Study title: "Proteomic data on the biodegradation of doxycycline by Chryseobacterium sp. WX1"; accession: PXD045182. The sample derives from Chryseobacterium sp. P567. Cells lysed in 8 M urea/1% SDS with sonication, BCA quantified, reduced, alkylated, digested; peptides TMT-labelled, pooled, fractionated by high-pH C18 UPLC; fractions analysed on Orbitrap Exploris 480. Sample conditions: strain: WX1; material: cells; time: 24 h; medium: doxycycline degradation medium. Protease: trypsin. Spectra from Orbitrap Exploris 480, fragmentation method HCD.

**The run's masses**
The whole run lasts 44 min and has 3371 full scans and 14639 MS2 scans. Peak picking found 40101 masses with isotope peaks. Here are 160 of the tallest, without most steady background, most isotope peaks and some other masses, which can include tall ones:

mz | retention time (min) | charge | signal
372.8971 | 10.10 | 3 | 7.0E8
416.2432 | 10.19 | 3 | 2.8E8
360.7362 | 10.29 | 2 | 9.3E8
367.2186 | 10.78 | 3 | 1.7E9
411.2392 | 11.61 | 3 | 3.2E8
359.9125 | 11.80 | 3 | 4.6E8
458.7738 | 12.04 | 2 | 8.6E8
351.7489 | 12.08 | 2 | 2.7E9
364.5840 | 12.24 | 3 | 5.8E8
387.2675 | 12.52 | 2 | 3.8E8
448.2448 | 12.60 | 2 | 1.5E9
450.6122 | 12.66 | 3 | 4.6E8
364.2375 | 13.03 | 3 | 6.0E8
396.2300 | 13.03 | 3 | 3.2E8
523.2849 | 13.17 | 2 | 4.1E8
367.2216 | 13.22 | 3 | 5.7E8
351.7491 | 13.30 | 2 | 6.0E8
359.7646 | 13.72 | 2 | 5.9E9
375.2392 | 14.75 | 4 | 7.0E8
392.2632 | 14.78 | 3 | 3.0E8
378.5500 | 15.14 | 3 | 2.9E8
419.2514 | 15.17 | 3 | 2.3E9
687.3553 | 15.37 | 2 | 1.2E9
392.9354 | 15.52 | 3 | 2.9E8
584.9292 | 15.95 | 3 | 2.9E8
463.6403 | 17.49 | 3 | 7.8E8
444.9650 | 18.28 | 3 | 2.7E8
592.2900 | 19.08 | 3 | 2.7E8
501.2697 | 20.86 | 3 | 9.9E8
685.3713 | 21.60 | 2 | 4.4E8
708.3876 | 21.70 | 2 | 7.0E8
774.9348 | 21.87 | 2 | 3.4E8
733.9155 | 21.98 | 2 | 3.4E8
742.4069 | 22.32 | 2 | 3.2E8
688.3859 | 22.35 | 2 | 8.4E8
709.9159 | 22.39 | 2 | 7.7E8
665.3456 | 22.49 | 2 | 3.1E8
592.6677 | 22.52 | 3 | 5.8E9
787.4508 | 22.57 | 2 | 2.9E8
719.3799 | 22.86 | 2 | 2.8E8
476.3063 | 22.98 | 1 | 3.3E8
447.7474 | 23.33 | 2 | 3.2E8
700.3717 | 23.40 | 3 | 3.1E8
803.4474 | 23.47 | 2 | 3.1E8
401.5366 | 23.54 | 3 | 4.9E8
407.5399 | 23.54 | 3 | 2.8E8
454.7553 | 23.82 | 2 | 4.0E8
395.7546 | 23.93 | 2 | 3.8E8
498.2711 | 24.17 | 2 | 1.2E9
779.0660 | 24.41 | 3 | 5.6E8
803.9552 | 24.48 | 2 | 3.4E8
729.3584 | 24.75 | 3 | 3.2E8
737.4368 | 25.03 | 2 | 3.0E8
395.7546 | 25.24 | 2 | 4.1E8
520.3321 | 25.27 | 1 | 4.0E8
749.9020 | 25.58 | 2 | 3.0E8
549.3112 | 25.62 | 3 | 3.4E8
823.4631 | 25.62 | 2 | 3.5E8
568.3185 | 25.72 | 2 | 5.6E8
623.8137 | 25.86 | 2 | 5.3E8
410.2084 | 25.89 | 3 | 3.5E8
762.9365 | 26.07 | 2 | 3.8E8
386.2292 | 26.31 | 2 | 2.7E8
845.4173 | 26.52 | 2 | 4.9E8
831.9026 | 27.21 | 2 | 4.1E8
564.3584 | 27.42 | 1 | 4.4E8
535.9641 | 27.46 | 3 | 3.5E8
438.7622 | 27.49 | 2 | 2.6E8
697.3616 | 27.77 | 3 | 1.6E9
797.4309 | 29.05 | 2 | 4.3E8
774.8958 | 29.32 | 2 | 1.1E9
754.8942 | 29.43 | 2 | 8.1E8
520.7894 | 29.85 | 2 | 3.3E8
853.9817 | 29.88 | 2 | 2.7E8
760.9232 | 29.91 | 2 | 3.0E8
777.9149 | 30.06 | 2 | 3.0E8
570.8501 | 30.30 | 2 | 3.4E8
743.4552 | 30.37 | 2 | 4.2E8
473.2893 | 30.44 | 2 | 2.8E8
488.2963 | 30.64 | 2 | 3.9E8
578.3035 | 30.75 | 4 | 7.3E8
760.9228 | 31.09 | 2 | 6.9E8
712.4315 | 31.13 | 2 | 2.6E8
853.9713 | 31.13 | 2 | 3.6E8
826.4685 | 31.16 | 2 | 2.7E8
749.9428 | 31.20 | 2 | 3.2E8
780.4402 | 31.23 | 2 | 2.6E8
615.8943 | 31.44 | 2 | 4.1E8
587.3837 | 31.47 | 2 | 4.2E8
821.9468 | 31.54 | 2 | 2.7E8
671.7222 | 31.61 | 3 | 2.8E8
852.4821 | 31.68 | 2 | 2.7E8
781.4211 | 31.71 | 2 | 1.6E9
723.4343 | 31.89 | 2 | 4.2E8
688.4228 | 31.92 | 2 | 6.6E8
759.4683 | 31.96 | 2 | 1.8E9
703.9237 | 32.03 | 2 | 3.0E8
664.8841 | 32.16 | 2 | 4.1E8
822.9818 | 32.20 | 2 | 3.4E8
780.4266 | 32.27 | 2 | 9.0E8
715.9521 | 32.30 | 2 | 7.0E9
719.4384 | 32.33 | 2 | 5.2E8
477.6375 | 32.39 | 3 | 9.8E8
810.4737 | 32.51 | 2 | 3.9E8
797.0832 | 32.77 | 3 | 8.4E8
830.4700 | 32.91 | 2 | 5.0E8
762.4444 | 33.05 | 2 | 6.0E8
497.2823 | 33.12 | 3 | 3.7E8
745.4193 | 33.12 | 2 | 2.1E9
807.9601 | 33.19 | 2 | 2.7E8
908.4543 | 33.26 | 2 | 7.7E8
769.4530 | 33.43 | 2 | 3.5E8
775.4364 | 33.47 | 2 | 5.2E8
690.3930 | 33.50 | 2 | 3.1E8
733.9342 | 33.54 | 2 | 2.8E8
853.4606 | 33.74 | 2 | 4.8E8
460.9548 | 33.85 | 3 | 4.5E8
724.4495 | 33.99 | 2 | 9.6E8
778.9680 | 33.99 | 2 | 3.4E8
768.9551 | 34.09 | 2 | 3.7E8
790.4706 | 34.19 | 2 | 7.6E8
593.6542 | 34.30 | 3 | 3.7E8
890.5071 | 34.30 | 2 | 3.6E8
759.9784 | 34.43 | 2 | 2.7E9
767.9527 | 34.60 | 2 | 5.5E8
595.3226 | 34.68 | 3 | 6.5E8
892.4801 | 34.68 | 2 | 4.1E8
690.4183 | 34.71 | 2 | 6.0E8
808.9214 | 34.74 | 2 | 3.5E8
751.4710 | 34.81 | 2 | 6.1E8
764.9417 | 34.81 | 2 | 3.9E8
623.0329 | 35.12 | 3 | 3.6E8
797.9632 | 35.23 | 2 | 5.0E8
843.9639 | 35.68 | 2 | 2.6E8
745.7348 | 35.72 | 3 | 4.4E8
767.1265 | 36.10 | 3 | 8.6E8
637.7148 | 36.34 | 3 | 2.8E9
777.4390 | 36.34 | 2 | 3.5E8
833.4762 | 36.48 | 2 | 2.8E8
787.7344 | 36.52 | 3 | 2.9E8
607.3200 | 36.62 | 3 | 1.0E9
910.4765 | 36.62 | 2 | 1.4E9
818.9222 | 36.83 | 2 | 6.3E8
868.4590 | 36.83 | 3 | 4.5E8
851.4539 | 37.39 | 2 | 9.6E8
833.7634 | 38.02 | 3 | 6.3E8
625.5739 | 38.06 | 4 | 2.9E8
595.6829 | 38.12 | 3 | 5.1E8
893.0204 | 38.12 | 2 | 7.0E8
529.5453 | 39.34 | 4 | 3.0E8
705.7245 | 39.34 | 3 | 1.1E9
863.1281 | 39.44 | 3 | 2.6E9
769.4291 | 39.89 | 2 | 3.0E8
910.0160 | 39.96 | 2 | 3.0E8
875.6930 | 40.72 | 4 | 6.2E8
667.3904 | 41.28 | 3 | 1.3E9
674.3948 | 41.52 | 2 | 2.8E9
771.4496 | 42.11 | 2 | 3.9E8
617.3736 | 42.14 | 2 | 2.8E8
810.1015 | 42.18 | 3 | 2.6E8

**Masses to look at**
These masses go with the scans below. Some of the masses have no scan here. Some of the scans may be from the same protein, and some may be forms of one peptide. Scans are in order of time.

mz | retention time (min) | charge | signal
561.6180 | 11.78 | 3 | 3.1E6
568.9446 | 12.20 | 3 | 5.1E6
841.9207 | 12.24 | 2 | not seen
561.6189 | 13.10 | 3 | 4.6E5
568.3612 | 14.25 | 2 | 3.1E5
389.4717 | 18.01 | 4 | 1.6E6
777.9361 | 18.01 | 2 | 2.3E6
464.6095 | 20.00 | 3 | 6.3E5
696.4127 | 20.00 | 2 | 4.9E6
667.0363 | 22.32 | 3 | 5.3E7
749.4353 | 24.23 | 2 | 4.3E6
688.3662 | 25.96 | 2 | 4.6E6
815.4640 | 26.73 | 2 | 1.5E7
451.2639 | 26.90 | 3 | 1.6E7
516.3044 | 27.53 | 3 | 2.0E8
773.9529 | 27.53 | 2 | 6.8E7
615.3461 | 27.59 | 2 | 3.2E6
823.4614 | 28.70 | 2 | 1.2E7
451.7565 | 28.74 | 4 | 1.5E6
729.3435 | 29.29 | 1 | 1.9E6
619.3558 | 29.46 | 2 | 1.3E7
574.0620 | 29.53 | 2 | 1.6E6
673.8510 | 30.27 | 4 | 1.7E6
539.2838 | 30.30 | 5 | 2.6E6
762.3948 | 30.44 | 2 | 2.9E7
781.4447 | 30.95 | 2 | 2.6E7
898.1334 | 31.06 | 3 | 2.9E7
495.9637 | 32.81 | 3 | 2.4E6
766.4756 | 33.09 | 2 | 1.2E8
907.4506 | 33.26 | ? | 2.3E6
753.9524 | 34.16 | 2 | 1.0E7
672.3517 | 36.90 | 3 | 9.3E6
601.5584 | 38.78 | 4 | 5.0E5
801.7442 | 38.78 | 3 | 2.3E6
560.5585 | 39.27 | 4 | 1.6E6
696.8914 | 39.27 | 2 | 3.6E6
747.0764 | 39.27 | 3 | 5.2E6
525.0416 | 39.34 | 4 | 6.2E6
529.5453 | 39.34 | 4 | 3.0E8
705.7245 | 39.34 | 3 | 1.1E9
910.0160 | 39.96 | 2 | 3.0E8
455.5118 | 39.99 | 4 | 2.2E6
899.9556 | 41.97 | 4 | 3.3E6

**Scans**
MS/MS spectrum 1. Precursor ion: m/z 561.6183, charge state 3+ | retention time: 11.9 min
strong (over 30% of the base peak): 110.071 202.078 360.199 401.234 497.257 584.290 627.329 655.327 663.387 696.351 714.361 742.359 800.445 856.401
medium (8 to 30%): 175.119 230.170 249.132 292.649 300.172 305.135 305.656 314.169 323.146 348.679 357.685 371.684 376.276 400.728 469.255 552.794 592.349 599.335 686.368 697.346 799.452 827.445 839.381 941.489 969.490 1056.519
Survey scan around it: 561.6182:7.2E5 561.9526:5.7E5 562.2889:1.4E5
Peak identities: b2 401.23, b5 714.36, immonium H 110.07, y6 584.29, y8 742.36, b4 627.33, y9 856.40, y4 360.20, b5-H2O 696.35, y7 655.33, y5 497.26, y5++ 249.13, b6 827.45, internal HGAG 323.15, tag ion 230.17, a5 686.37, y8++ 371.68, y11 1056.52, y1 175.12, y9-NH3 839.38, a4 599.34, y6++ 292.65, a6 799.45, b7 941.49, y10 969.49
Top candidate: [+229.1629]-GNPESLNSASHGAGR (confidence 99%)

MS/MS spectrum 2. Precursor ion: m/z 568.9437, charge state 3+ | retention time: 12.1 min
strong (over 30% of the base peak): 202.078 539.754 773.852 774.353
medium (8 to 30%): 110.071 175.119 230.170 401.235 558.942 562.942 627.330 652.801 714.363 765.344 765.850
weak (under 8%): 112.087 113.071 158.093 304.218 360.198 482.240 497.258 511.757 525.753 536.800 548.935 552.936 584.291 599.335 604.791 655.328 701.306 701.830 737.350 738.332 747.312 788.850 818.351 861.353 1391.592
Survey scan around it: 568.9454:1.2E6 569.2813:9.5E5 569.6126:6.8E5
Peak identities: no assignments
Top candidate: unknown

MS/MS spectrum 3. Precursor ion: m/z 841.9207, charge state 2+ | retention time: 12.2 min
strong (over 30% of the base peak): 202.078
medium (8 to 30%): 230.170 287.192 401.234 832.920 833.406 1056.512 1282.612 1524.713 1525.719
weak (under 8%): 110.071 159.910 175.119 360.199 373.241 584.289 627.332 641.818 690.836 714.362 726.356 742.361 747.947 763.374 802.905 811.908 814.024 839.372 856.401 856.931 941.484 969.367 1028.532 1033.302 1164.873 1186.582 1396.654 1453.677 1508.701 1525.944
The same neutral mass as scan 1, at another charge and at about the same time. Shared peaks include scan 1's b5, b7, y1, y4, y6, y8, y9 and y11.
Peak identities: b2 401.23, p-NH3++ 833.41, y13 1282.61, tag ion 230.17, p-H2O++ 832.92, y11 1056.51, b1 287.19, b4 627.33, a2 373.24, b10 1186.58, b14 1508.70, b12++ 690.84, b13++ 726.36, y4 360.20, y6 584.29, immonium H 110.07, y1 175.12, y9 856.40, b7 941.48, y13++ 641.82, y14 1396.65, b5 714.36, y9-NH3 839.37, b8 1028.53, y8 742.36
Top candidate: [+229.1629]-GNPESLNSASHGAGR (confidence 99%)

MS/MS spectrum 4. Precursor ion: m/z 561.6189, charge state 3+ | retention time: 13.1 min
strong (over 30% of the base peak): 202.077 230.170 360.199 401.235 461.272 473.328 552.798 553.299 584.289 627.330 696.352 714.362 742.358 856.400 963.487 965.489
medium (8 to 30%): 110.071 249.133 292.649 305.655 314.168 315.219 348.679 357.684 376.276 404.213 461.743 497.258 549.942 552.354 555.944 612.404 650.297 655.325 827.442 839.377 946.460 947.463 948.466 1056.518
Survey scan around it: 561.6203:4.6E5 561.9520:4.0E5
Same precursor as scan 1. The peaks in common include that scan's y5, y5++, y6, y6++, y7, y8, y9 and y11.
Peak identities: b2 401.24, b5 714.36, y6 584.29, b4 627.33, y9 856.40, y4 360.20, b5-H2O 696.35, y8 742.36, tag ion 230.17, y5++ 249.13, immonium H 110.07, y5 497.26, y7 655.33, b6 827.44, p-NH3+++ 555.94, y11 1056.52, y9-NH3 839.38, y6++ 292.65
Top candidate: [+229.1629]-GNPESLNSASHGAGR (confidence 99%)

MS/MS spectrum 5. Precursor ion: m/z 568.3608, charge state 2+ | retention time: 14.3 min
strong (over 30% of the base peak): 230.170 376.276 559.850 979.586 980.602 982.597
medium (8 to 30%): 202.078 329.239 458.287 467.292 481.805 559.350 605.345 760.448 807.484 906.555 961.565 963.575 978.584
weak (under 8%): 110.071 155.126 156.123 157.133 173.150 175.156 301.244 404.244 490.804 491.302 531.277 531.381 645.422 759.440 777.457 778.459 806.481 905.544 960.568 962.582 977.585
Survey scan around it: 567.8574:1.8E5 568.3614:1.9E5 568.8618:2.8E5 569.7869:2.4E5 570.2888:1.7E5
Peak identities: no assignments
Top candidate: unassigned

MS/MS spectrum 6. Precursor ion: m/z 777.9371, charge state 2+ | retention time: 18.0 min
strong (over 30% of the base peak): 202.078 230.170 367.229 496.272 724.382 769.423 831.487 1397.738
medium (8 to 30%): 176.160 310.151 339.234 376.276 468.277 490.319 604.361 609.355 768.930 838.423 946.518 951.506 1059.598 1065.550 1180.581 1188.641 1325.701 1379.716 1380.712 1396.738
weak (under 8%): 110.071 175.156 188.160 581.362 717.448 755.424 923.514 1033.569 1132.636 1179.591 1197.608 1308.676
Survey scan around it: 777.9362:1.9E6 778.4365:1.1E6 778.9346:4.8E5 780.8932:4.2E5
Peak identities: tag ion 230.17, b4 724.38, b2 496.27, y5 831.49, p-NH3++ 769.42, b1 367.23, y6 946.52, y8 1188.64, y3 604.36, y7 1059.60, y1 376.28, b5 838.42, b3 609.36, y2 490.32, a1 339.23, p-H2O++ 768.93, b7 1065.55, a2 468.28, b6 951.51, y4 717.45, b8 1179.59, a6 923.51, immonium H 110.07, a3 581.36
Top candidate: [+229.1629]-HEIDNLNNK[+229.1629] (confidence 99%)

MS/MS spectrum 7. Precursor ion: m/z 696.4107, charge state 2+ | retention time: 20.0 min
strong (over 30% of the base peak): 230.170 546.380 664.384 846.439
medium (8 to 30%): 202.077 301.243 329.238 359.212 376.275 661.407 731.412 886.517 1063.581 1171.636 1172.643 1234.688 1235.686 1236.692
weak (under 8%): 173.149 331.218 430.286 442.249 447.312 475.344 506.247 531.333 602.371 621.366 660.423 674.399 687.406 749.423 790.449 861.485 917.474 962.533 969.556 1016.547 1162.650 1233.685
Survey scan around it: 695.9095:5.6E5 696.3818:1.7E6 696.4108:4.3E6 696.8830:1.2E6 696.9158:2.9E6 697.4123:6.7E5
Peak identities: y3 546.38, tag ion 230.17, b6 846.44, y1 376.28, b1 329.24, y8 1063.58, y4 661.41, a1 301.24, b5 731.41, b7 917.47, y2 475.34, b2 430.29, p-H2O++ 687.41, b4 602.37, b3 531.33, b8 1016.55, y7 962.53, y5 790.45, y6 861.49
Top candidate: [+229.1629]-VTTAEN[+0.9840]AVK[+229.1629] (confidence 99%)

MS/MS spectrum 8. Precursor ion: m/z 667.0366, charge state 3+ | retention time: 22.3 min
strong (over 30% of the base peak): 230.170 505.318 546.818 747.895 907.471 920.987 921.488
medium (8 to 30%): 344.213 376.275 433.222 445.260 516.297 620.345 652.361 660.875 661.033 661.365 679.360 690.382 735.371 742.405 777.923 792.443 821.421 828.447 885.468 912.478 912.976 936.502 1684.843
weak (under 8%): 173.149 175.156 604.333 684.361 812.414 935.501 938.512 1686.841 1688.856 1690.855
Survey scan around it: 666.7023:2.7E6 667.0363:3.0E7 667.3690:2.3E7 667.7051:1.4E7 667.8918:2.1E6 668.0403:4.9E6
Peak identities: tag ion 230.17, y5++ 546.82, b6 907.47, y2 505.32, b9++ 747.90, y3 620.35, b8++ 690.38, p-NH3+++ 661.37, y1 376.28, b1 344.21, y10++ 828.45, b4 679.36, b3 516.30, y9++ 777.92, p-H2O+++ 661.03, y8++ 742.41, b2 445.26, y4 735.37, b5 792.44, y7++ 660.88, y7-NH3++ 652.36, y6++ 604.33, b10++ 812.41
Top candidate: [+229.1629]-NTAYLDK[+229.1629]DDEK[+229.1629] (confidence 99%)

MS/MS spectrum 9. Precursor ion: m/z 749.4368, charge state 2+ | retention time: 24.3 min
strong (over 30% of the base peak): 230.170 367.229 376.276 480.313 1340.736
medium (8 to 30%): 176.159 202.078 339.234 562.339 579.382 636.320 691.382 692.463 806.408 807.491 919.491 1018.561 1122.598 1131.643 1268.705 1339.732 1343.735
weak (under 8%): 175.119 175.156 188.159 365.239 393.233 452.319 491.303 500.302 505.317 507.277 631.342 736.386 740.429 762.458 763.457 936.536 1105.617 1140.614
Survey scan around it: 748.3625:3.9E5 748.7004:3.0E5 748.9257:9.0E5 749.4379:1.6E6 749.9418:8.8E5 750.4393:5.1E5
Peak identities: tag ion 230.17, y1 376.28, b1 367.23, b2 480.31, b3 579.38, y6 919.49, y4 691.38, y7 1018.56, y8 1131.64, b8 1122.60, b5 807.49, y5 806.41, y3 562.34, a1 339.23, b4 692.46, y2 491.30, p-H2O++ 740.43, b6 936.54, a2 452.32
Top candidate: [+229.1629]-HLVIDEADK[+229.1629] (confidence 99%)

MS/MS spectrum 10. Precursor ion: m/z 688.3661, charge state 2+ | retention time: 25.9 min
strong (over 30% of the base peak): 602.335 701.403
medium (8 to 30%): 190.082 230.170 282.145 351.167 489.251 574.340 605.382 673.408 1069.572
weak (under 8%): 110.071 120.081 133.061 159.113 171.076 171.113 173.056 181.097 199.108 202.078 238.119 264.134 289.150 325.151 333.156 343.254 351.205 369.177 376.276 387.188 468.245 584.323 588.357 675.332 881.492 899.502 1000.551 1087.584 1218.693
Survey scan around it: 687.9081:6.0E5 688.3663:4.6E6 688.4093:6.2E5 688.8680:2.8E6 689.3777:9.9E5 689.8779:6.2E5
Peak identities: b5 701.40, b4 602.34, b3 489.25, a4 574.34, y2 190.08, a5 673.41, b9-H2O 1069.57, tag ion 230.17, y1 133.06, y2-NH3 173.06, internal PT 199.11, b7 899.50, internal PT-CO 171.11, internal PT-H2O 181.10, y3 289.15, b7-H2O 881.49, b9 1087.58, b8 1000.55, b4-H2O 584.32, y7 675.33, internal PTTS 387.19
Top candidate: [+229.1629]-DGSIVPTTSVGN (confidence 99%)

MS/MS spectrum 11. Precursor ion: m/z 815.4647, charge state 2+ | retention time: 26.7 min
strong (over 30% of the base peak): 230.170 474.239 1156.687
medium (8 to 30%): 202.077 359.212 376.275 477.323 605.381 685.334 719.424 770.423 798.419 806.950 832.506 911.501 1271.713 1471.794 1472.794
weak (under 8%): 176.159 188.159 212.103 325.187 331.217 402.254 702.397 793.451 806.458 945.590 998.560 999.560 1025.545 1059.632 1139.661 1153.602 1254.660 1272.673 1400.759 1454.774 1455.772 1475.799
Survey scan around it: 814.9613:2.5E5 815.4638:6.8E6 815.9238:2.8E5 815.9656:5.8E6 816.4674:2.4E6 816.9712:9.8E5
Peak identities: b2 474.24, y8 1156.69, tag ion 230.17, y4 719.42, p-NH3++ 806.95, y5 832.51, b5 798.42, y1 376.28, b4 685.33, b1 359.21, y2 477.32, b6 911.50, a5 770.42, y3 605.38, y9 1271.71, a1 331.22, p-H2O++ 806.46, b7 1025.55, y8-NH3 1139.66, b8 1153.60, y6 945.59, b9 1254.66, y7 1059.63, y4-NH3 702.40, internal PN 212.10, internal PNI 325.19
Top candidate: [+229.1629]-EDPNILNQTK[+229.1629] (confidence 99%)

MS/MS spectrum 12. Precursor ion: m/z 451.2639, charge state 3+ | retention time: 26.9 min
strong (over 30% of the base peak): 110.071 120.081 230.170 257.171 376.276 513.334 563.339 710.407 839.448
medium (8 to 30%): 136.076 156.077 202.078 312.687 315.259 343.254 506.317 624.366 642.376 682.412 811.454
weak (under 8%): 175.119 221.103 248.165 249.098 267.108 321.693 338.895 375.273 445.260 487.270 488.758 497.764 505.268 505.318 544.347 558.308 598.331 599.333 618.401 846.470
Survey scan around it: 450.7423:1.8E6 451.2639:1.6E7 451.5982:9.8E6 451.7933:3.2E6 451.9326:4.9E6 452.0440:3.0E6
Peak identities: y1 376.28, immonium H 110.07, b3 563.34, immonium F 120.08, y2++ 257.17, y2 513.33, tag ion 230.17, b4 710.41, b5 839.45, a4 682.41, b1 343.25, b2 506.32, y3-H2O++ 312.69, a5 811.45, a1 315.26, immonium Y 136.08, y3 642.38, y3-H2O 624.37, y6++ 505.27, p-H2O+++ 445.26, b6++ 488.76, y3++ 321.69, internal EH-H2O 249.10, internal EH 267.11, y5 846.47
Top candidate: [+229.1629]-IYGFEHK[+229.1629] (confidence 99%)

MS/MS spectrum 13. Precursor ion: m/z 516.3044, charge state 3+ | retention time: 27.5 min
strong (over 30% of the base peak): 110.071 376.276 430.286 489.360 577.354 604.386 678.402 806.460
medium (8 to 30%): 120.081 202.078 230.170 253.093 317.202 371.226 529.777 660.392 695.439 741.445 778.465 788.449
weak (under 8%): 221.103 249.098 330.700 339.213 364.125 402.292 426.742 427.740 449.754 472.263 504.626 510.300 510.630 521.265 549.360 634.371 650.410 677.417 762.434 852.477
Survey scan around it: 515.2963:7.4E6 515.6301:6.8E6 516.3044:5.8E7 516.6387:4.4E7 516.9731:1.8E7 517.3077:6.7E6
Peak identities: immonium H 110.07, y3 604.39, y2 489.36, b3 577.35, y1 376.28, b5 806.46, b2 430.29, b4 678.40, y4++ 371.23, b7++ 529.78, y4 741.45, immonium F 120.08, tag ion 230.17, b4-H2O 660.39, internal HD 253.09, a5 778.47, b1 317.20, b5-H2O 788.45, a3 549.36, p-NH3+++ 510.63, a4 650.41, b6++ 472.26, a2 402.29, b7-NH3++ 521.27, y5-NH3++ 426.74, y5-NH3 852.48, p-H2O+++ 510.30
Top candidate: [+229.1629]-SLFTQHDIK[+229.1629] (confidence 99%)

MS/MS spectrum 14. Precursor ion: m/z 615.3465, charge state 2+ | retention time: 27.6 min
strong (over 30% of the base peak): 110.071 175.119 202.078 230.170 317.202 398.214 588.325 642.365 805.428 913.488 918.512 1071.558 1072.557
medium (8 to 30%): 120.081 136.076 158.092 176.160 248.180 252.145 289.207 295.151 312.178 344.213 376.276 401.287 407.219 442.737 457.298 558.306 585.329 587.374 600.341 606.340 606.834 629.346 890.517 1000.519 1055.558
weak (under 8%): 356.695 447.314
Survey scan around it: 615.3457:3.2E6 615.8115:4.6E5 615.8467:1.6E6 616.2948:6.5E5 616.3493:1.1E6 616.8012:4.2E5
Peak identities: y1 175.12, b4 642.37, y4 588.33, tag ion 230.17, immonium H 110.07, b5 805.43, y7 913.49, b1 317.20, b6 918.51, a1 289.21, y2-NH3 295.15, immonium Y 136.08, p-NH3++ 606.83, a6 890.52, p-H2O++ 606.34, y1-NH3 158.09, y2 312.18
Top candidate: [+229.1629]-SPLDYIHR (confidence 99%)

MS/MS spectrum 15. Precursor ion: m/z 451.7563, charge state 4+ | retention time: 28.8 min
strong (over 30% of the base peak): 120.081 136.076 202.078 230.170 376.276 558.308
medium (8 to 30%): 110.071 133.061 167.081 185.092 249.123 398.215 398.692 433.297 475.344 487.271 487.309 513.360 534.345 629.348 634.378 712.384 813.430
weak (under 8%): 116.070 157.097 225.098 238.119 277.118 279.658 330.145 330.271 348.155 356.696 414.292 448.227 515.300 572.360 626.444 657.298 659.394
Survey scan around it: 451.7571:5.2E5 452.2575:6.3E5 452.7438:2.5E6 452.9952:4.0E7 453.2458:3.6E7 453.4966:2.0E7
Peak identities: y1 376.28, immonium F 120.08, tag ion 230.17, immonium Y 136.08, internal PS-H2O 167.08, internal PS 185.09, b3 634.38, a2 249.12, internal EK[+229.1629] 487.31, y2 475.34, y3-NH3 572.36, b2 277.12, y4-NH3 659.39, internal PSY-H2O 330.15, internal PS-CO 157.10, internal PSY 348.16
Top candidate: FEK[+229.1629]PSYFSNVK[+229.1629] (confidence 65%); alternatively something unlisted (confidence 35%)

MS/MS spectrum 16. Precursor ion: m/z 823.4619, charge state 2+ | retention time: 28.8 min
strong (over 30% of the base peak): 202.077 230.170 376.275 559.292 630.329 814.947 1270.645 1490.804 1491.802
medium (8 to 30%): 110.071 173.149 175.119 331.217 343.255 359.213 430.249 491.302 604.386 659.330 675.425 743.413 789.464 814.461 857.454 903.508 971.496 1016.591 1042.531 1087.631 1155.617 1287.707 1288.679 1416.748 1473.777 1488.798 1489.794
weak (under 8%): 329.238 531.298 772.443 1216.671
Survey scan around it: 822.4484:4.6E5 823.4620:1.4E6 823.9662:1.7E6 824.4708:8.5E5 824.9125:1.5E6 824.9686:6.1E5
Peak identities: tag ion 230.17, y1 376.28, b3 559.29, b10 1270.65, b4 630.33, p-NH3++ 814.95, b1 359.21, b5 743.41, y6 903.51, y2 491.30, y3 604.39, b7 971.50, b2 430.25, b8 1042.53, y8 1087.63, y7 1016.59, b6 857.45, a1 331.22, y5 789.46, p-H2O++ 814.46, y10 1287.71, b9 1155.62, y4 675.43, a3 531.30, y9 1216.67, y5-NH3 772.44
Top candidate: [+229.1629]-EAEALNNALDK[+229.1629] (confidence 99%)

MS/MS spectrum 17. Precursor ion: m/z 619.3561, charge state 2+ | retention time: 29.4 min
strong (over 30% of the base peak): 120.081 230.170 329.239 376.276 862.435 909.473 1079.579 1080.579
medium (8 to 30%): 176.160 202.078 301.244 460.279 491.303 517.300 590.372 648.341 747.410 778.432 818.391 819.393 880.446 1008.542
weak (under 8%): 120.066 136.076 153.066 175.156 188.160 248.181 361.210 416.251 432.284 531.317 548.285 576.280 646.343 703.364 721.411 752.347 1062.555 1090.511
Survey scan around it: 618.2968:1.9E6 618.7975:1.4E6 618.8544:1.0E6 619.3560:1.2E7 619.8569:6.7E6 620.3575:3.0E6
Peak identities: tag ion 230.17, y1 376.28, y6 909.47, b1 329.24, b6 862.44, a1 301.24, y5 778.43, b2 460.28, b4 648.34, y2 491.30, b3 517.30, b5 747.41, y3 590.37, y4 721.41, y4++ 361.21, a2 432.28
Top candidate: [+229.1629]-VMGMVDK[+229.1629] (confidence 99%)

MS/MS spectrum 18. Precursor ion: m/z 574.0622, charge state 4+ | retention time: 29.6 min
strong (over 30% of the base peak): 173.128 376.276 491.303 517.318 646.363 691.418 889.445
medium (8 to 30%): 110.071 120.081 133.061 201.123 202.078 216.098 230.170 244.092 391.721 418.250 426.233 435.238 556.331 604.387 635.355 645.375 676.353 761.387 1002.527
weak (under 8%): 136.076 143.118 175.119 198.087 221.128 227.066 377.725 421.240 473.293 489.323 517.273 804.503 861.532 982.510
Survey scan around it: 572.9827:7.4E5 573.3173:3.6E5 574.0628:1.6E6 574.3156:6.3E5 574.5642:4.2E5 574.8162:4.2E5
Peak identities: y2 491.30, y1 376.28, y4 691.42, b4 646.36, b3 517.32, internal TV-CO 173.13, b6 889.45, tag ion 230.17, y3 604.39, b5 761.39, b2 418.25, internal N[+0.9840]Q 244.09, internal SQ 216.10, b7 1002.53, internal TV 201.12, internal SQ-H2O 198.09, a3 489.32, y5 804.50, y6 861.53, y2-H2O 473.29
Top candidate: [+229.1629]-STVEN[+0.9840]QLSQNTGISIDK[+229.1629] (confidence 98%)

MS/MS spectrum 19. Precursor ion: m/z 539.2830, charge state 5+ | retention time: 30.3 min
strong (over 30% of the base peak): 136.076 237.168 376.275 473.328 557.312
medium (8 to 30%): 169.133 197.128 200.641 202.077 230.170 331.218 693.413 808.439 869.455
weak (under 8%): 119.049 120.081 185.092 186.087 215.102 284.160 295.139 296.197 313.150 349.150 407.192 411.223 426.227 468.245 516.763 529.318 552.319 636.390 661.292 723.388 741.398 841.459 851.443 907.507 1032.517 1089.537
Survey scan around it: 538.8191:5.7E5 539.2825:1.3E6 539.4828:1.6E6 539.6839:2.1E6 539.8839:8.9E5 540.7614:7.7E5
Peak identities: immonium Y 136.08, y2 473.33, y2++ 237.17, b3 557.31, y1 376.28, b6 869.46, internal PV-CO 169.13, b1 331.22, y5 808.44, internal PV 197.13, tag ion 230.17, y4 693.41, b5 741.40, internal QYG 349.15, y6 907.51, internal PVV 296.20, b5-H2O 723.39, a3 529.32, b6-H2O 851.44, b7 1032.52, internal GQ 186.09, y8++ 552.32, internal PSQ-H2O 295.14, internal PVVN[+0.9840]G 468.25, internal VD 215.10, internal PSQ 313.15, internal PVVN[+0.9840] 411.22, y3 636.39, internal PSQYGQ 661.29, internal SPV 284.16, a6 841.46, internal PS 185.09, b8 1089.54
Top candidate: [+229.1629]-TPEPSQYGQVDASPVVN[+0.9840]GYPK[+229.1629] (confidence 99%)

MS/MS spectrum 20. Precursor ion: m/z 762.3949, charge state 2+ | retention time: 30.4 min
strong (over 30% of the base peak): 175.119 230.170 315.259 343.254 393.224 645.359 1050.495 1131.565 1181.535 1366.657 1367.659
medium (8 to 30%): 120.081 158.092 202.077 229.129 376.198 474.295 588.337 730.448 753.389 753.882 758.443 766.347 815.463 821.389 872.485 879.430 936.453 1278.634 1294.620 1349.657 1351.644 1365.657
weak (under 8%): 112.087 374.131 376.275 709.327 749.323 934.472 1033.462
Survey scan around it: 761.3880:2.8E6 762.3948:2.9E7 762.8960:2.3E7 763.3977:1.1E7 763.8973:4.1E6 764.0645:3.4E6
Peak identities: y3 393.22, tag ion 230.17, y12 1181.54, b10 1131.57, b1 343.25, y1 175.12, a1 315.26, b4 645.36, y11 1050.50, b5 758.44, immonium F 120.08, y8 766.35, b2 474.30, p-NH3++ 753.88, y10 936.45, a5 730.45, b3 588.34, p-H2O++ 753.39, b6 815.46, b7 872.49, y1-NH3 158.09, y2-NH3 229.13, b11 1278.63, y3-NH3 376.20, y9 879.43, y11-NH3 1033.46, immonium R-NH3 112.09, y8-NH3 749.32, y7 709.33
Top candidate: [+229.1629]-IMNGIGGSGDFAR (confidence 99%)

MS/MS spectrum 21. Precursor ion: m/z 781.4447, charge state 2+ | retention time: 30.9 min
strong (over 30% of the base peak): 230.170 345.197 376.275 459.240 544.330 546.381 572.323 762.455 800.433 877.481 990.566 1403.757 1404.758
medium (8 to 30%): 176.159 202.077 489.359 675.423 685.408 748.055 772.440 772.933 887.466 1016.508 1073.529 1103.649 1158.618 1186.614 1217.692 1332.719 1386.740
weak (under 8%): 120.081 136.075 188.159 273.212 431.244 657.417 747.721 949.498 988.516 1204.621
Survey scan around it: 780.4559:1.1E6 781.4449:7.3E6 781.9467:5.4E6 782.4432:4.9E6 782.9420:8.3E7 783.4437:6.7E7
Peak identities: b5 800.43, y5 762.46, tag ion 230.17, y1 376.28, y3 546.38, b3 572.32, b2 459.24, y7 990.57, y6 877.48, b1 345.20, a3 544.33, b4 685.41, b8 1073.53, p-NH3++ 772.93, p-H2O++ 772.44, b7 1016.51, b9 1186.61, y9 1217.69, b6 887.47, y4 675.42, y8 1103.65, y2 489.36, a9 1158.62, a2 431.24, y4-H2O 657.42, a7 988.52
Top candidate: [+229.1629]-DNILDSEGIK[+229.1629] (confidence 99%)

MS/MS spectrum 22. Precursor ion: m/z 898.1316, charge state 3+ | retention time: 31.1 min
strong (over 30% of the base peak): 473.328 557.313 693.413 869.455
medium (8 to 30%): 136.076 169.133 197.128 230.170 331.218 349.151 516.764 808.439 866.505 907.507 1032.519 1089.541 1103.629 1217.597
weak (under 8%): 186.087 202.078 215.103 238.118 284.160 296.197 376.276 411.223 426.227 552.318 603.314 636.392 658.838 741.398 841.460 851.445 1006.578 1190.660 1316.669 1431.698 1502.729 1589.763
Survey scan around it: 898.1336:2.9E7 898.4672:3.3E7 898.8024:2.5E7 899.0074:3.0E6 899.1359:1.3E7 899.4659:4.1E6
The same neutral mass as scan 19, in a different charge state. Recurring here: that scan's b8, y1, y2, y3, y4, y5, y6 and y8++.
Peak identities: y2 473.33, b6 869.46, b3 557.31, y4 693.41, y8 1103.63, immonium Y 136.08, y5 808.44, internal PV-CO 169.13, y6 907.51, internal PV 197.13, b7 1032.52, b9 1217.60, b1 331.22, tag ion 230.17, b8 1089.54, internal QYG 349.15, b5 741.40, y1 376.28, internal GQ 186.09, y3 636.39, internal PVVN[+0.9840] 411.22, b13 1589.76, b11 1431.70, y9 1190.66, a6 841.46, internal PVV 296.20, b6-H2O 851.45, b10 1316.67, b12 1502.73, y8++ 552.32, internal SPV 284.16, y7 1006.58, internal VD 215.10
Top candidate: [+229.1629]-TPEPSQYGQVDASPVVN[+0.9840]GYPK[+229.1629] (confidence 99%)

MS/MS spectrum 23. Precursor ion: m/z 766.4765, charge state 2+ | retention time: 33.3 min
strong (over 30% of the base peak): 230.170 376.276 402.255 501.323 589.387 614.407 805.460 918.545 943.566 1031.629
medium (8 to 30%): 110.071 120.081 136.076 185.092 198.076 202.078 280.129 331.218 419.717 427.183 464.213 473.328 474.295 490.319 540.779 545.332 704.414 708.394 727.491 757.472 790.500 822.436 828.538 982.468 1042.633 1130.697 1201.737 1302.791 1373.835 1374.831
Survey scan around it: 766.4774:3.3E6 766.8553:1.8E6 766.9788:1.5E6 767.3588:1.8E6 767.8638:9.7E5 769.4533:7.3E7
Peak identities: tag ion 230.17, b3 501.32, b4 614.41, y1 376.28, b2 402.26, y3 589.39, b7 943.57, y5 805.46, y7 1031.63, y6 918.55, b5 727.49, b1 331.22, y2 490.32, p-H2O++ 757.47, y4 704.41, y9 1201.74, a3 473.33, y8 1130.70, b6 828.54, b8 1042.63
Top candidate: [+229.1629]-TAVLLTDVNK[+229.1629] (confidence 99%)

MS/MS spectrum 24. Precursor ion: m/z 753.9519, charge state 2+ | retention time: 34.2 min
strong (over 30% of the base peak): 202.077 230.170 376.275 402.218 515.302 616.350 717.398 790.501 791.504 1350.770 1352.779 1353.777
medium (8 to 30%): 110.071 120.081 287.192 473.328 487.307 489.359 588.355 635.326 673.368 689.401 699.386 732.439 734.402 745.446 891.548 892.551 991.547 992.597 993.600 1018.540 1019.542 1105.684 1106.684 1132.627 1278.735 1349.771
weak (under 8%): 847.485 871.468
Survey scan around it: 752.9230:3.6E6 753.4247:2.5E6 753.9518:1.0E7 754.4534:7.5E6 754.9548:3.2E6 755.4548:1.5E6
Peak identities: b2 402.22, tag ion 230.17, y5 isotope 791.50, y5 790.50, y1 376.28, b5 717.40, b4 616.35, b3 515.30, y2 489.36, a5 689.40, y7 992.60, y6 891.55, b5-H2O 699.39, a3 487.31, y8 1105.68, b1 287.19, b8 1018.54, a4 588.36, immonium F 120.08, b7 871.47
Top candidate: [+229.1629]-GDITTPGFLK[+229.1629] (confidence 99%)

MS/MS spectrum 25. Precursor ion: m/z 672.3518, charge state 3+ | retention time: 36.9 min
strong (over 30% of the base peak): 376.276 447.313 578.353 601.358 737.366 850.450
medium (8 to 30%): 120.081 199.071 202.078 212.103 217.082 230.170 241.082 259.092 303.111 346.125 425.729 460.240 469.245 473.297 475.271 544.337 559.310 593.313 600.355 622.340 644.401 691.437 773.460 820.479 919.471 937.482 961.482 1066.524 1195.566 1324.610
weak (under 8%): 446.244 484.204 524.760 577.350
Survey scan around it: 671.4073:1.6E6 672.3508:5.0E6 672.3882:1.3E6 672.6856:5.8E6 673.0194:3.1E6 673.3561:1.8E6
Peak identities: y2 447.31, b5 737.37, y3 578.35, y1 376.28, b6 850.45, b7 937.48, internal EE 259.09, b8 1066.52, y4 691.44, tag ion 230.17, b10 1324.61, b7-H2O 919.47, b4 622.34, internal EE-H2O 241.08, b9 1195.57, internal SE 217.08, y5 820.48, immonium F 120.08, internal SE-H2O 199.07, internal SEE 346.13, b3 475.27
Top candidate: [+229.1629]-STGFDLSEEELMAK[+229.1629] (confidence 80%); alternatively [+229.1629]-STGFDLSEEEIMAK[+229.1629] (confidence 15%)

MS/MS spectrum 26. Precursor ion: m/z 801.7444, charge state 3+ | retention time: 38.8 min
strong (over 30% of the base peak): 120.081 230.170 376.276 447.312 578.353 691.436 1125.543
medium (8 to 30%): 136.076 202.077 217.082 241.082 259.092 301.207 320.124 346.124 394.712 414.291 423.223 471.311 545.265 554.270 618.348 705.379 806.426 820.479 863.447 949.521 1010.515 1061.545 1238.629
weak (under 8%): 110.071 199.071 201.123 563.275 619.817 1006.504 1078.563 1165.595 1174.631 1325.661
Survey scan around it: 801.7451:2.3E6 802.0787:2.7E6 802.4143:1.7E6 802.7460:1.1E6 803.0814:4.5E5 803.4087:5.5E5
Peak identities: y2 447.31, y3 578.35, y1 376.28, b9 1125.54, immonium F 120.08, y4 691.44, tag ion 230.17, b7 863.45, internal EE 259.09, y7-NH3 1061.55, b4 618.35, y5 820.48, b6 806.43, b10 1238.63, b8 1010.52, internal SE 217.08, b5 705.38, b2 414.29, internal SEE 346.12, internal EE-H2O 241.08, y6 949.52, internal GFD 320.12, b3 471.31, b1 301.21, internal LS 201.12, b11 1325.66, y8 1165.60, internal SE-H2O 199.07, b10-CH4SO 1174.63, y7 1078.56
Top candidate: [+229.1629]-AIGM[+15.9949]STGFDLSEEELMAK[+229.1629] (confidence 99%)

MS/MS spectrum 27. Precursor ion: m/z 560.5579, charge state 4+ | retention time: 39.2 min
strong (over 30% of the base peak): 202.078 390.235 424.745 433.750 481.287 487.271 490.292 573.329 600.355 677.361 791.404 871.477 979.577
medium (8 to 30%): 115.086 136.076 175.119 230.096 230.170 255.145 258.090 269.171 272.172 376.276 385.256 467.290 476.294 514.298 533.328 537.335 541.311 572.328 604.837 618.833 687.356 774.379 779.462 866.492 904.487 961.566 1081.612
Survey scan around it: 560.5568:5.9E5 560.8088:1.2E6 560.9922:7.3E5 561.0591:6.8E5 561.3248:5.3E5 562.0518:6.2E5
Peak identities: b6++ 433.75, b7-H2O++ 481.29, b6-H2O++ 424.75, y6 791.40, b7++ 490.29, b5++ 390.24, y5 677.36, b7 979.58, y4 514.30, immonium Y 136.08, b3 537.34, internal PC[+57.0215] 258.09, y2-NH3 255.15, y3 385.26, y2 272.17, y7 904.49, b9++ 618.83, y1 175.12, y6-NH3 774.38, internal PC[+57.0215]-CO 230.10, b6 866.49, tag ion 230.17, b5 779.46, b7-H2O 961.57, b3++ 269.17
Top candidate: [+229.1629]-GIHIESLPC[+57.0215]VINYELPR (confidence 99%)

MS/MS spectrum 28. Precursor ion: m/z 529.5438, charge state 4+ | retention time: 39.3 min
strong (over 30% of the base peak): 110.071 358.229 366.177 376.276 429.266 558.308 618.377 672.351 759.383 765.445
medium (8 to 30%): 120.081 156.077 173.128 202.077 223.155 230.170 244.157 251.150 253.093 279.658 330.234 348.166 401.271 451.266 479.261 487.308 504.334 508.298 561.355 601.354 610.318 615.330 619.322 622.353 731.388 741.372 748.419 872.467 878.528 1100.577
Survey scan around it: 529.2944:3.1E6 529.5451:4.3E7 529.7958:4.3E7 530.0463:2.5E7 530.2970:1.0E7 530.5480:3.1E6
Peak identities: y5 765.45, b2 429.27, y1 376.28, immonium H 110.07, y4 618.38, internal LDH 366.18, b1 358.23, b3 558.31, b6 759.38, b5 672.35, b6-H2O 741.37, y6 878.53, immonium F 120.08, internal DH 253.09, tag ion 230.17, b4 615.33, internal ILDH 479.26, b9 1100.58, y5-NH3 748.42, y3 561.36, b10++ 619.32, y2 504.33, y2-NH3 487.31, a6 731.39, y9++ 622.35, y7++ 508.30, y2-NH3++ 244.16, internal HI-CO 223.16, y4-NH3 601.35, a2 401.27, internal HI 251.15, b7 872.47, a1 330.23, b10-H2O++ 610.32
Top candidate: [+229.1629]-QAEGGSILDHIFGGQK[+229.1629] (confidence 99%)

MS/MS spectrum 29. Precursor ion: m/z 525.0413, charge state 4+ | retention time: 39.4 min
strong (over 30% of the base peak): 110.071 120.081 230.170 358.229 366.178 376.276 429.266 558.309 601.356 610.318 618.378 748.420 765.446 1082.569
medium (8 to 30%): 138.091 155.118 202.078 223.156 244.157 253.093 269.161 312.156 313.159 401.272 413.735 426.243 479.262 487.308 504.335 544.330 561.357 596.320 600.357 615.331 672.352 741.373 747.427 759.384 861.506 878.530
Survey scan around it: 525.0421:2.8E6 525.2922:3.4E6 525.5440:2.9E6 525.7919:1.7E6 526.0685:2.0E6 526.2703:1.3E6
Against scan 28, the neutral mass is about 18.01 Da lighter. Recurring here: that scan's b5, b6, y1, y2, y3, y4, y5 and y6. Moved by the same mass, divided by the ion's charge: scan 28's b9 to 1082.57, b10++ to 610.32.
Peak identities: immonium H 110.07, b2 429.27, b1 358.23, y1 376.28, y5 765.45, tag ion 230.17, y4 618.38, y5-NH3 748.42, b9 1082.57, immonium F 120.08, b3 558.31, b10++ 610.32, y4-NH3 601.36, b6-H2O 741.37, y2-NH3 487.31, b5 672.35, b4 615.33, b6 759.38, y6 878.53, y3 561.36, y3-NH3 544.33, a2 401.27, y2 504.34, y6-NH3 861.51, y2-NH3++ 244.16
Top candidate: [+229.1629]-QAEGGSILD[-18.0106]HIFGGQK[+229.1629] (confidence 75%); alternatively [+229.1629]-QAEGGS[-18.0106]ILDHIFGGQK[+229.1629] (confidence 5%); alternatively something unlisted (confidence 20%)

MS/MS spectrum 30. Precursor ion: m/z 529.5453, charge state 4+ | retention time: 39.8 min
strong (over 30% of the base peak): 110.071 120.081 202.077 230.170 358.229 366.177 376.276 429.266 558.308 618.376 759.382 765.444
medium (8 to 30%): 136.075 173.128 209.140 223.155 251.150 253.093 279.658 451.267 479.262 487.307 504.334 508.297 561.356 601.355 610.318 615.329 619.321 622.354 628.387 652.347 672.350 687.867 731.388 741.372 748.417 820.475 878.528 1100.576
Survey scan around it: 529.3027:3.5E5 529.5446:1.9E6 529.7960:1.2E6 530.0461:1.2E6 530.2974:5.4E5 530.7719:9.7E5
The same precursor as scan 28. Shared peaks include that scan's y1, y2, y3, y4, y5, y6, y7++ and y9++.
Peak identities: y1 376.28, y5 765.44, immonium H 110.07, b2 429.27, internal LDH 366.18, y4 618.38, b1 358.23, immonium F 120.08, tag ion 230.17, b6 759.38, b3 558.31, b5 672.35, b6-H2O 741.37, internal DH 253.09, y6 878.53, internal ILDH 479.26, b4 615.33, b9 1100.58, y9++ 622.35, y3 561.36, a6 731.39, y2-NH3 487.31, y5-NH3 748.42, b10++ 619.32, y2 504.33, internal HI 251.15, y4-NH3 601.36, y7++ 508.30, internal HI-CO 223.16, b10-H2O++ 610.32
Top candidate: [+229.1629]-QAEGGSILDHIFGGQK[+229.1629] (confidence 99%)

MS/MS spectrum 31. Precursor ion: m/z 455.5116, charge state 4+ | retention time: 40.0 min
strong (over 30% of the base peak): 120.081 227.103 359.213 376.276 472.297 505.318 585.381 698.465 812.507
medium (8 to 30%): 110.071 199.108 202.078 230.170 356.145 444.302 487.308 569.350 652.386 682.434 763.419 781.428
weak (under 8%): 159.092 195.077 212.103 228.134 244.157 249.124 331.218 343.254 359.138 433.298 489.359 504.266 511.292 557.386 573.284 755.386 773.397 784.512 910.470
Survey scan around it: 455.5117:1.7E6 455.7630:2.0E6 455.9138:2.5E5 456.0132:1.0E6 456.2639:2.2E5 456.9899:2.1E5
Peak identities: immonium F 120.08, y1 376.28, b3 585.38, b2 472.30, y2 505.32, b5 812.51, b1 359.21, b4 698.47, internal PE 227.10, internal PEE 356.15, internal PE-CO 199.11, tag ion 230.17, y2-H2O 487.31, y3 652.39, y4 781.43, a2 444.30, y4-H2O 763.42, a3 557.39, y5 910.47, internal LN 228.13, y2-H2O++ 244.16, internal NP 212.10, a1 331.22, y6++ 504.27, a5 784.51
Top candidate: [+229.1629]-EILLNPEEFEK[+229.1629] (confidence 99%)

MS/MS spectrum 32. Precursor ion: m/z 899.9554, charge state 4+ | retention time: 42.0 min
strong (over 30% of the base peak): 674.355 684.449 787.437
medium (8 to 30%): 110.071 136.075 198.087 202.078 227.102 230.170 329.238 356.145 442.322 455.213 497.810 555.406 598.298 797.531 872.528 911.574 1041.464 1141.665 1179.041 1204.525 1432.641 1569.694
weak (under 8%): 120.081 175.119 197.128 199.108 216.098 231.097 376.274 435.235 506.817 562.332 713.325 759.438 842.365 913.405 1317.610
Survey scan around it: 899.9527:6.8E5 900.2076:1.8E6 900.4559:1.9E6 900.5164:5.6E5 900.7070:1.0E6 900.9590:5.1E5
Peak identities: b4 684.45, b5 797.53, y4 598.30, internal PEE 356.15, b3 555.41, y19++ 1179.04, b6 911.57, b1 329.24, y12 1569.69, y9 1204.53, b8 1141.67, tag ion 230.17, internal PE 227.10, immonium H 110.07, internal NT-H2O 198.09, b2 442.32, y8 1041.46, immonium Y 136.08, internal EVPE 455.21, y11 1432.64, y7 913.41, y10 1317.61, y3 435.24, internal TE 231.10, internal VP 197.13, y6 842.37, internal PE-CO 199.11, internal NT 216.10, y5 713.33, y1 175.12
Top candidate: [+229.1629]-VIIEINTEVPEEVYGIHDIYQAEDYPYR (confidence 99%)

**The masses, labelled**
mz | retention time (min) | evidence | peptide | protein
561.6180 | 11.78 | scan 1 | [+229.1629]-GNPESLNSASHGAGR | 3'-phosphate/5'-hydroxy nucleic acid ligase (A0A411DPA7)
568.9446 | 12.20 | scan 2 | no label | -
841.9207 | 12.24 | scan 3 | [+229.1629]-GNPESLNSASHGAGR | 3'-phosphate/5'-hydroxy nucleic acid ligase (A0A411DPA7)
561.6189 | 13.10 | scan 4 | [+229.1629]-GNPESLNSASHGAGR | 3'-phosphate/5'-hydroxy nucleic acid ligase (A0A411DPA7)
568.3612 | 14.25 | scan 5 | no label | -
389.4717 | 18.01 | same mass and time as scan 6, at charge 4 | [+229.1629]-HEIDNLNNK[+229.1629] | TonB-dependent receptor (A0A411DP26)
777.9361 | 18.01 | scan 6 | [+229.1629]-HEIDNLNNK[+229.1629] | TonB-dependent receptor (A0A411DP26)
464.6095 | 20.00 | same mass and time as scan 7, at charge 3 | [+229.1629]-VTTAEN[+0.9840]AVK[+229.1629] | Succinate CoA transferase (A0A411DQ81)
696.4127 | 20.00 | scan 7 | [+229.1629]-VTTAEN[+0.9840]AVK[+229.1629] | Succinate CoA transferase (A0A411DQ81)
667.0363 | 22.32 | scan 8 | [+229.1629]-NTAYLDK[+229.1629]DDEK[+229.1629] | VWA domain-containing protein (A0A411DND8)
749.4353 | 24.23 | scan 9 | [+229.1629]-HLVIDEADK[+229.1629] | DEAD/DEAH box helicase (A0A411DMS4)
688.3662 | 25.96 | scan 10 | [+229.1629]-DGSIVPTTSVGN | Succinate CoA transferase (A0A411DQ81)
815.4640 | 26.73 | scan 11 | [+229.1629]-EDPNILNQTK[+229.1629] | TonB-dependent receptor (A0A411DP26)
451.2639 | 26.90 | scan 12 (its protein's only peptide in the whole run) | [+229.1629]-IYGFEHK[+229.1629] | DUF721 domain-containing protein (A0A411DIG6) (rests on one peptide)
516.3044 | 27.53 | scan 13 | [+229.1629]-SLFTQHDIK[+229.1629] | 3'-phosphate/5'-hydroxy nucleic acid ligase (A0A411DPA7)
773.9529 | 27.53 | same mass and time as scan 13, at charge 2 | [+229.1629]-SLFTQHDIK[+229.1629] | 3'-phosphate/5'-hydroxy nucleic acid ligase (A0A411DPA7)
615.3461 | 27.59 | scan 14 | [+229.1629]-SPLDYIHR | DEAD/DEAH box helicase (A0A411DMS4)
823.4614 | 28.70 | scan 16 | [+229.1629]-EAEALNNALDK[+229.1629] | DUF937 domain-containing protein (A0A411DI01)
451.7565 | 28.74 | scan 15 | FEK[+229.1629]PSYFSNVK[+229.1629] (uncertain) | VWA domain-containing protein (A0A411DND8), if the peptide is right
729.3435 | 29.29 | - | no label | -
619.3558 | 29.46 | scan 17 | [+229.1629]-VMGMVDK[+229.1629] | Band 7 family protein (A0A0N0IVG0)
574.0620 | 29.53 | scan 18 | [+229.1629]-STVEN[+0.9840]QLSQNTGISIDK[+229.1629] | DUF937 domain-containing protein (A0A411DI01)
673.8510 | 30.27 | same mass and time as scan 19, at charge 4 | [+229.1629]-TPEPSQYGQVDASPVVN[+0.9840]GYPK[+229.1629] | VWA domain-containing protein (A0A411DND8)
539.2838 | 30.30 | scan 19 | [+229.1629]-TPEPSQYGQVDASPVVN[+0.9840]GYPK[+229.1629] | VWA domain-containing protein (A0A411DND8)
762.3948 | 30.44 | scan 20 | [+229.1629]-IMNGIGGSGDFAR | Succinate CoA transferase (A0A411DQ81)
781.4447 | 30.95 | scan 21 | [+229.1629]-DNILDSEGIK[+229.1629] | Band 7 family protein (A0A0N0IVG0)
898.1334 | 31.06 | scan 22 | [+229.1629]-TPEPSQYGQVDASPVVN[+0.9840]GYPK[+229.1629] | VWA domain-containing protein (A0A411DND8)
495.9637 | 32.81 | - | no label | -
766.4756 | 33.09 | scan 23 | [+229.1629]-TAVLLTDVNK[+229.1629] | a variant or close relative of VWA domain-containing protein (A0A411DND8)
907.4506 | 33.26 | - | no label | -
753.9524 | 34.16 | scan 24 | [+229.1629]-GDITTPGFLK[+229.1629] | VWA domain-containing protein (A0A411DND8)
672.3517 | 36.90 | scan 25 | [+229.1629]-STGFDLSEEELMAK[+229.1629] (I or L uncertain) | VWA domain-containing protein (A0A411DND8)
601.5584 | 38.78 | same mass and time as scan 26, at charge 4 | [+229.1629]-AIGM[+15.9949]STGFDLSEEELMAK[+229.1629] | VWA domain-containing protein (A0A411DND8)
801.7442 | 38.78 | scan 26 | [+229.1629]-AIGM[+15.9949]STGFDLSEEELMAK[+229.1629] | VWA domain-containing protein (A0A411DND8)
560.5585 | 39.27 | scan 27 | [+229.1629]-GIHIESLPC[+57.0215]VINYELPR | DEAD/DEAH box helicase (A0A411DMS4)
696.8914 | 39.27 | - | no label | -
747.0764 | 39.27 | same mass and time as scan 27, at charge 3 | [+229.1629]-GIHIESLPC[+57.0215]VINYELPR | DEAD/DEAH box helicase (A0A411DMS4)
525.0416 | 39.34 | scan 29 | [+229.1629]-QAEGGSILD[-18.0106]HIFGGQK[+229.1629] (site uncertain) | DUF937 domain-containing protein (A0A411DI01)
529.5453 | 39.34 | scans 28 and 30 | [+229.1629]-QAEGGSILDHIFGGQK[+229.1629] | DUF937 domain-containing protein (A0A411DI01)
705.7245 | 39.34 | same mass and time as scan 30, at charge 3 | [+229.1629]-QAEGGSILDHIFGGQK[+229.1629] | DUF937 domain-containing protein (A0A411DI01)
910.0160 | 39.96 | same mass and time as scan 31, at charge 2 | [+229.1629]-EILLNPEEFEK[+229.1629] | 3'-phosphate/5'-hydroxy nucleic acid ligase (A0A411DPA7)
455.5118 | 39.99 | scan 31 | [+229.1629]-EILLNPEEFEK[+229.1629] | 3'-phosphate/5'-hydroxy nucleic acid ligase (A0A411DPA7)
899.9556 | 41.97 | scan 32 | [+229.1629]-VIIEINTEVPEEVYGIHDIYQAEDYPYR | Succinate CoA transferase (A0A411DQ81)

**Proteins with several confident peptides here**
- Scans 1, 3, 4, 13 and 31: 3 peptides of 3'-phosphate/5'-hydroxy nucleic acid ligase (EU348_13455, A0A411DPA7, Chryseobacterium indologenes). These scans cover residues 47-57, 381-395 and 404-412 of its 463 residues.
- Scans 6 and 11: 2 peptides of TonB-dependent receptor (EU348_13165, A0A411DP26, Chryseobacterium indologenes). These scans cover residues 599-607 and 720-729 of its 741 residues.
- Scans 7, 10, 20 and 32: 4 peptides of Succinate CoA transferase (EU348_15530, A0A411DQ81, Chryseobacterium indologenes). These scans cover residues 14-22, 137-148, 159-186 and 375-387 of its 503 residues.
- Scans 8, 19, 22, 23, 24, 25 and 26: 6 peptides of VWA domain-containing protein (EU348_11680, A0A411DND8, Chryseobacterium indologenes) or of its close relatives. Scan 15 may belong here too.
- Scans 9, 14 and 27: 3 peptides of DEAD/DEAH box helicase (EU348_10825, A0A411DMS4, Chryseobacterium indologenes). These scans cover residues 151-159 and 307-331 of its 380 residues.
- Scans 16, 18, 28, 29 and 30: 3 peptides of DUF937 domain-containing protein (EU348_02055, A0A411DI01, Chryseobacterium indologenes). These scans cover residues 54-64 and 81-113 of its 218 residues.
- Scans 17 and 21: 2 peptides of Band 7 family protein (AOB46_13945, A0A0N0IVG0, Chryseobacterium indologenes). These scans cover residues 190-199 and 613-619 of its 673 residues.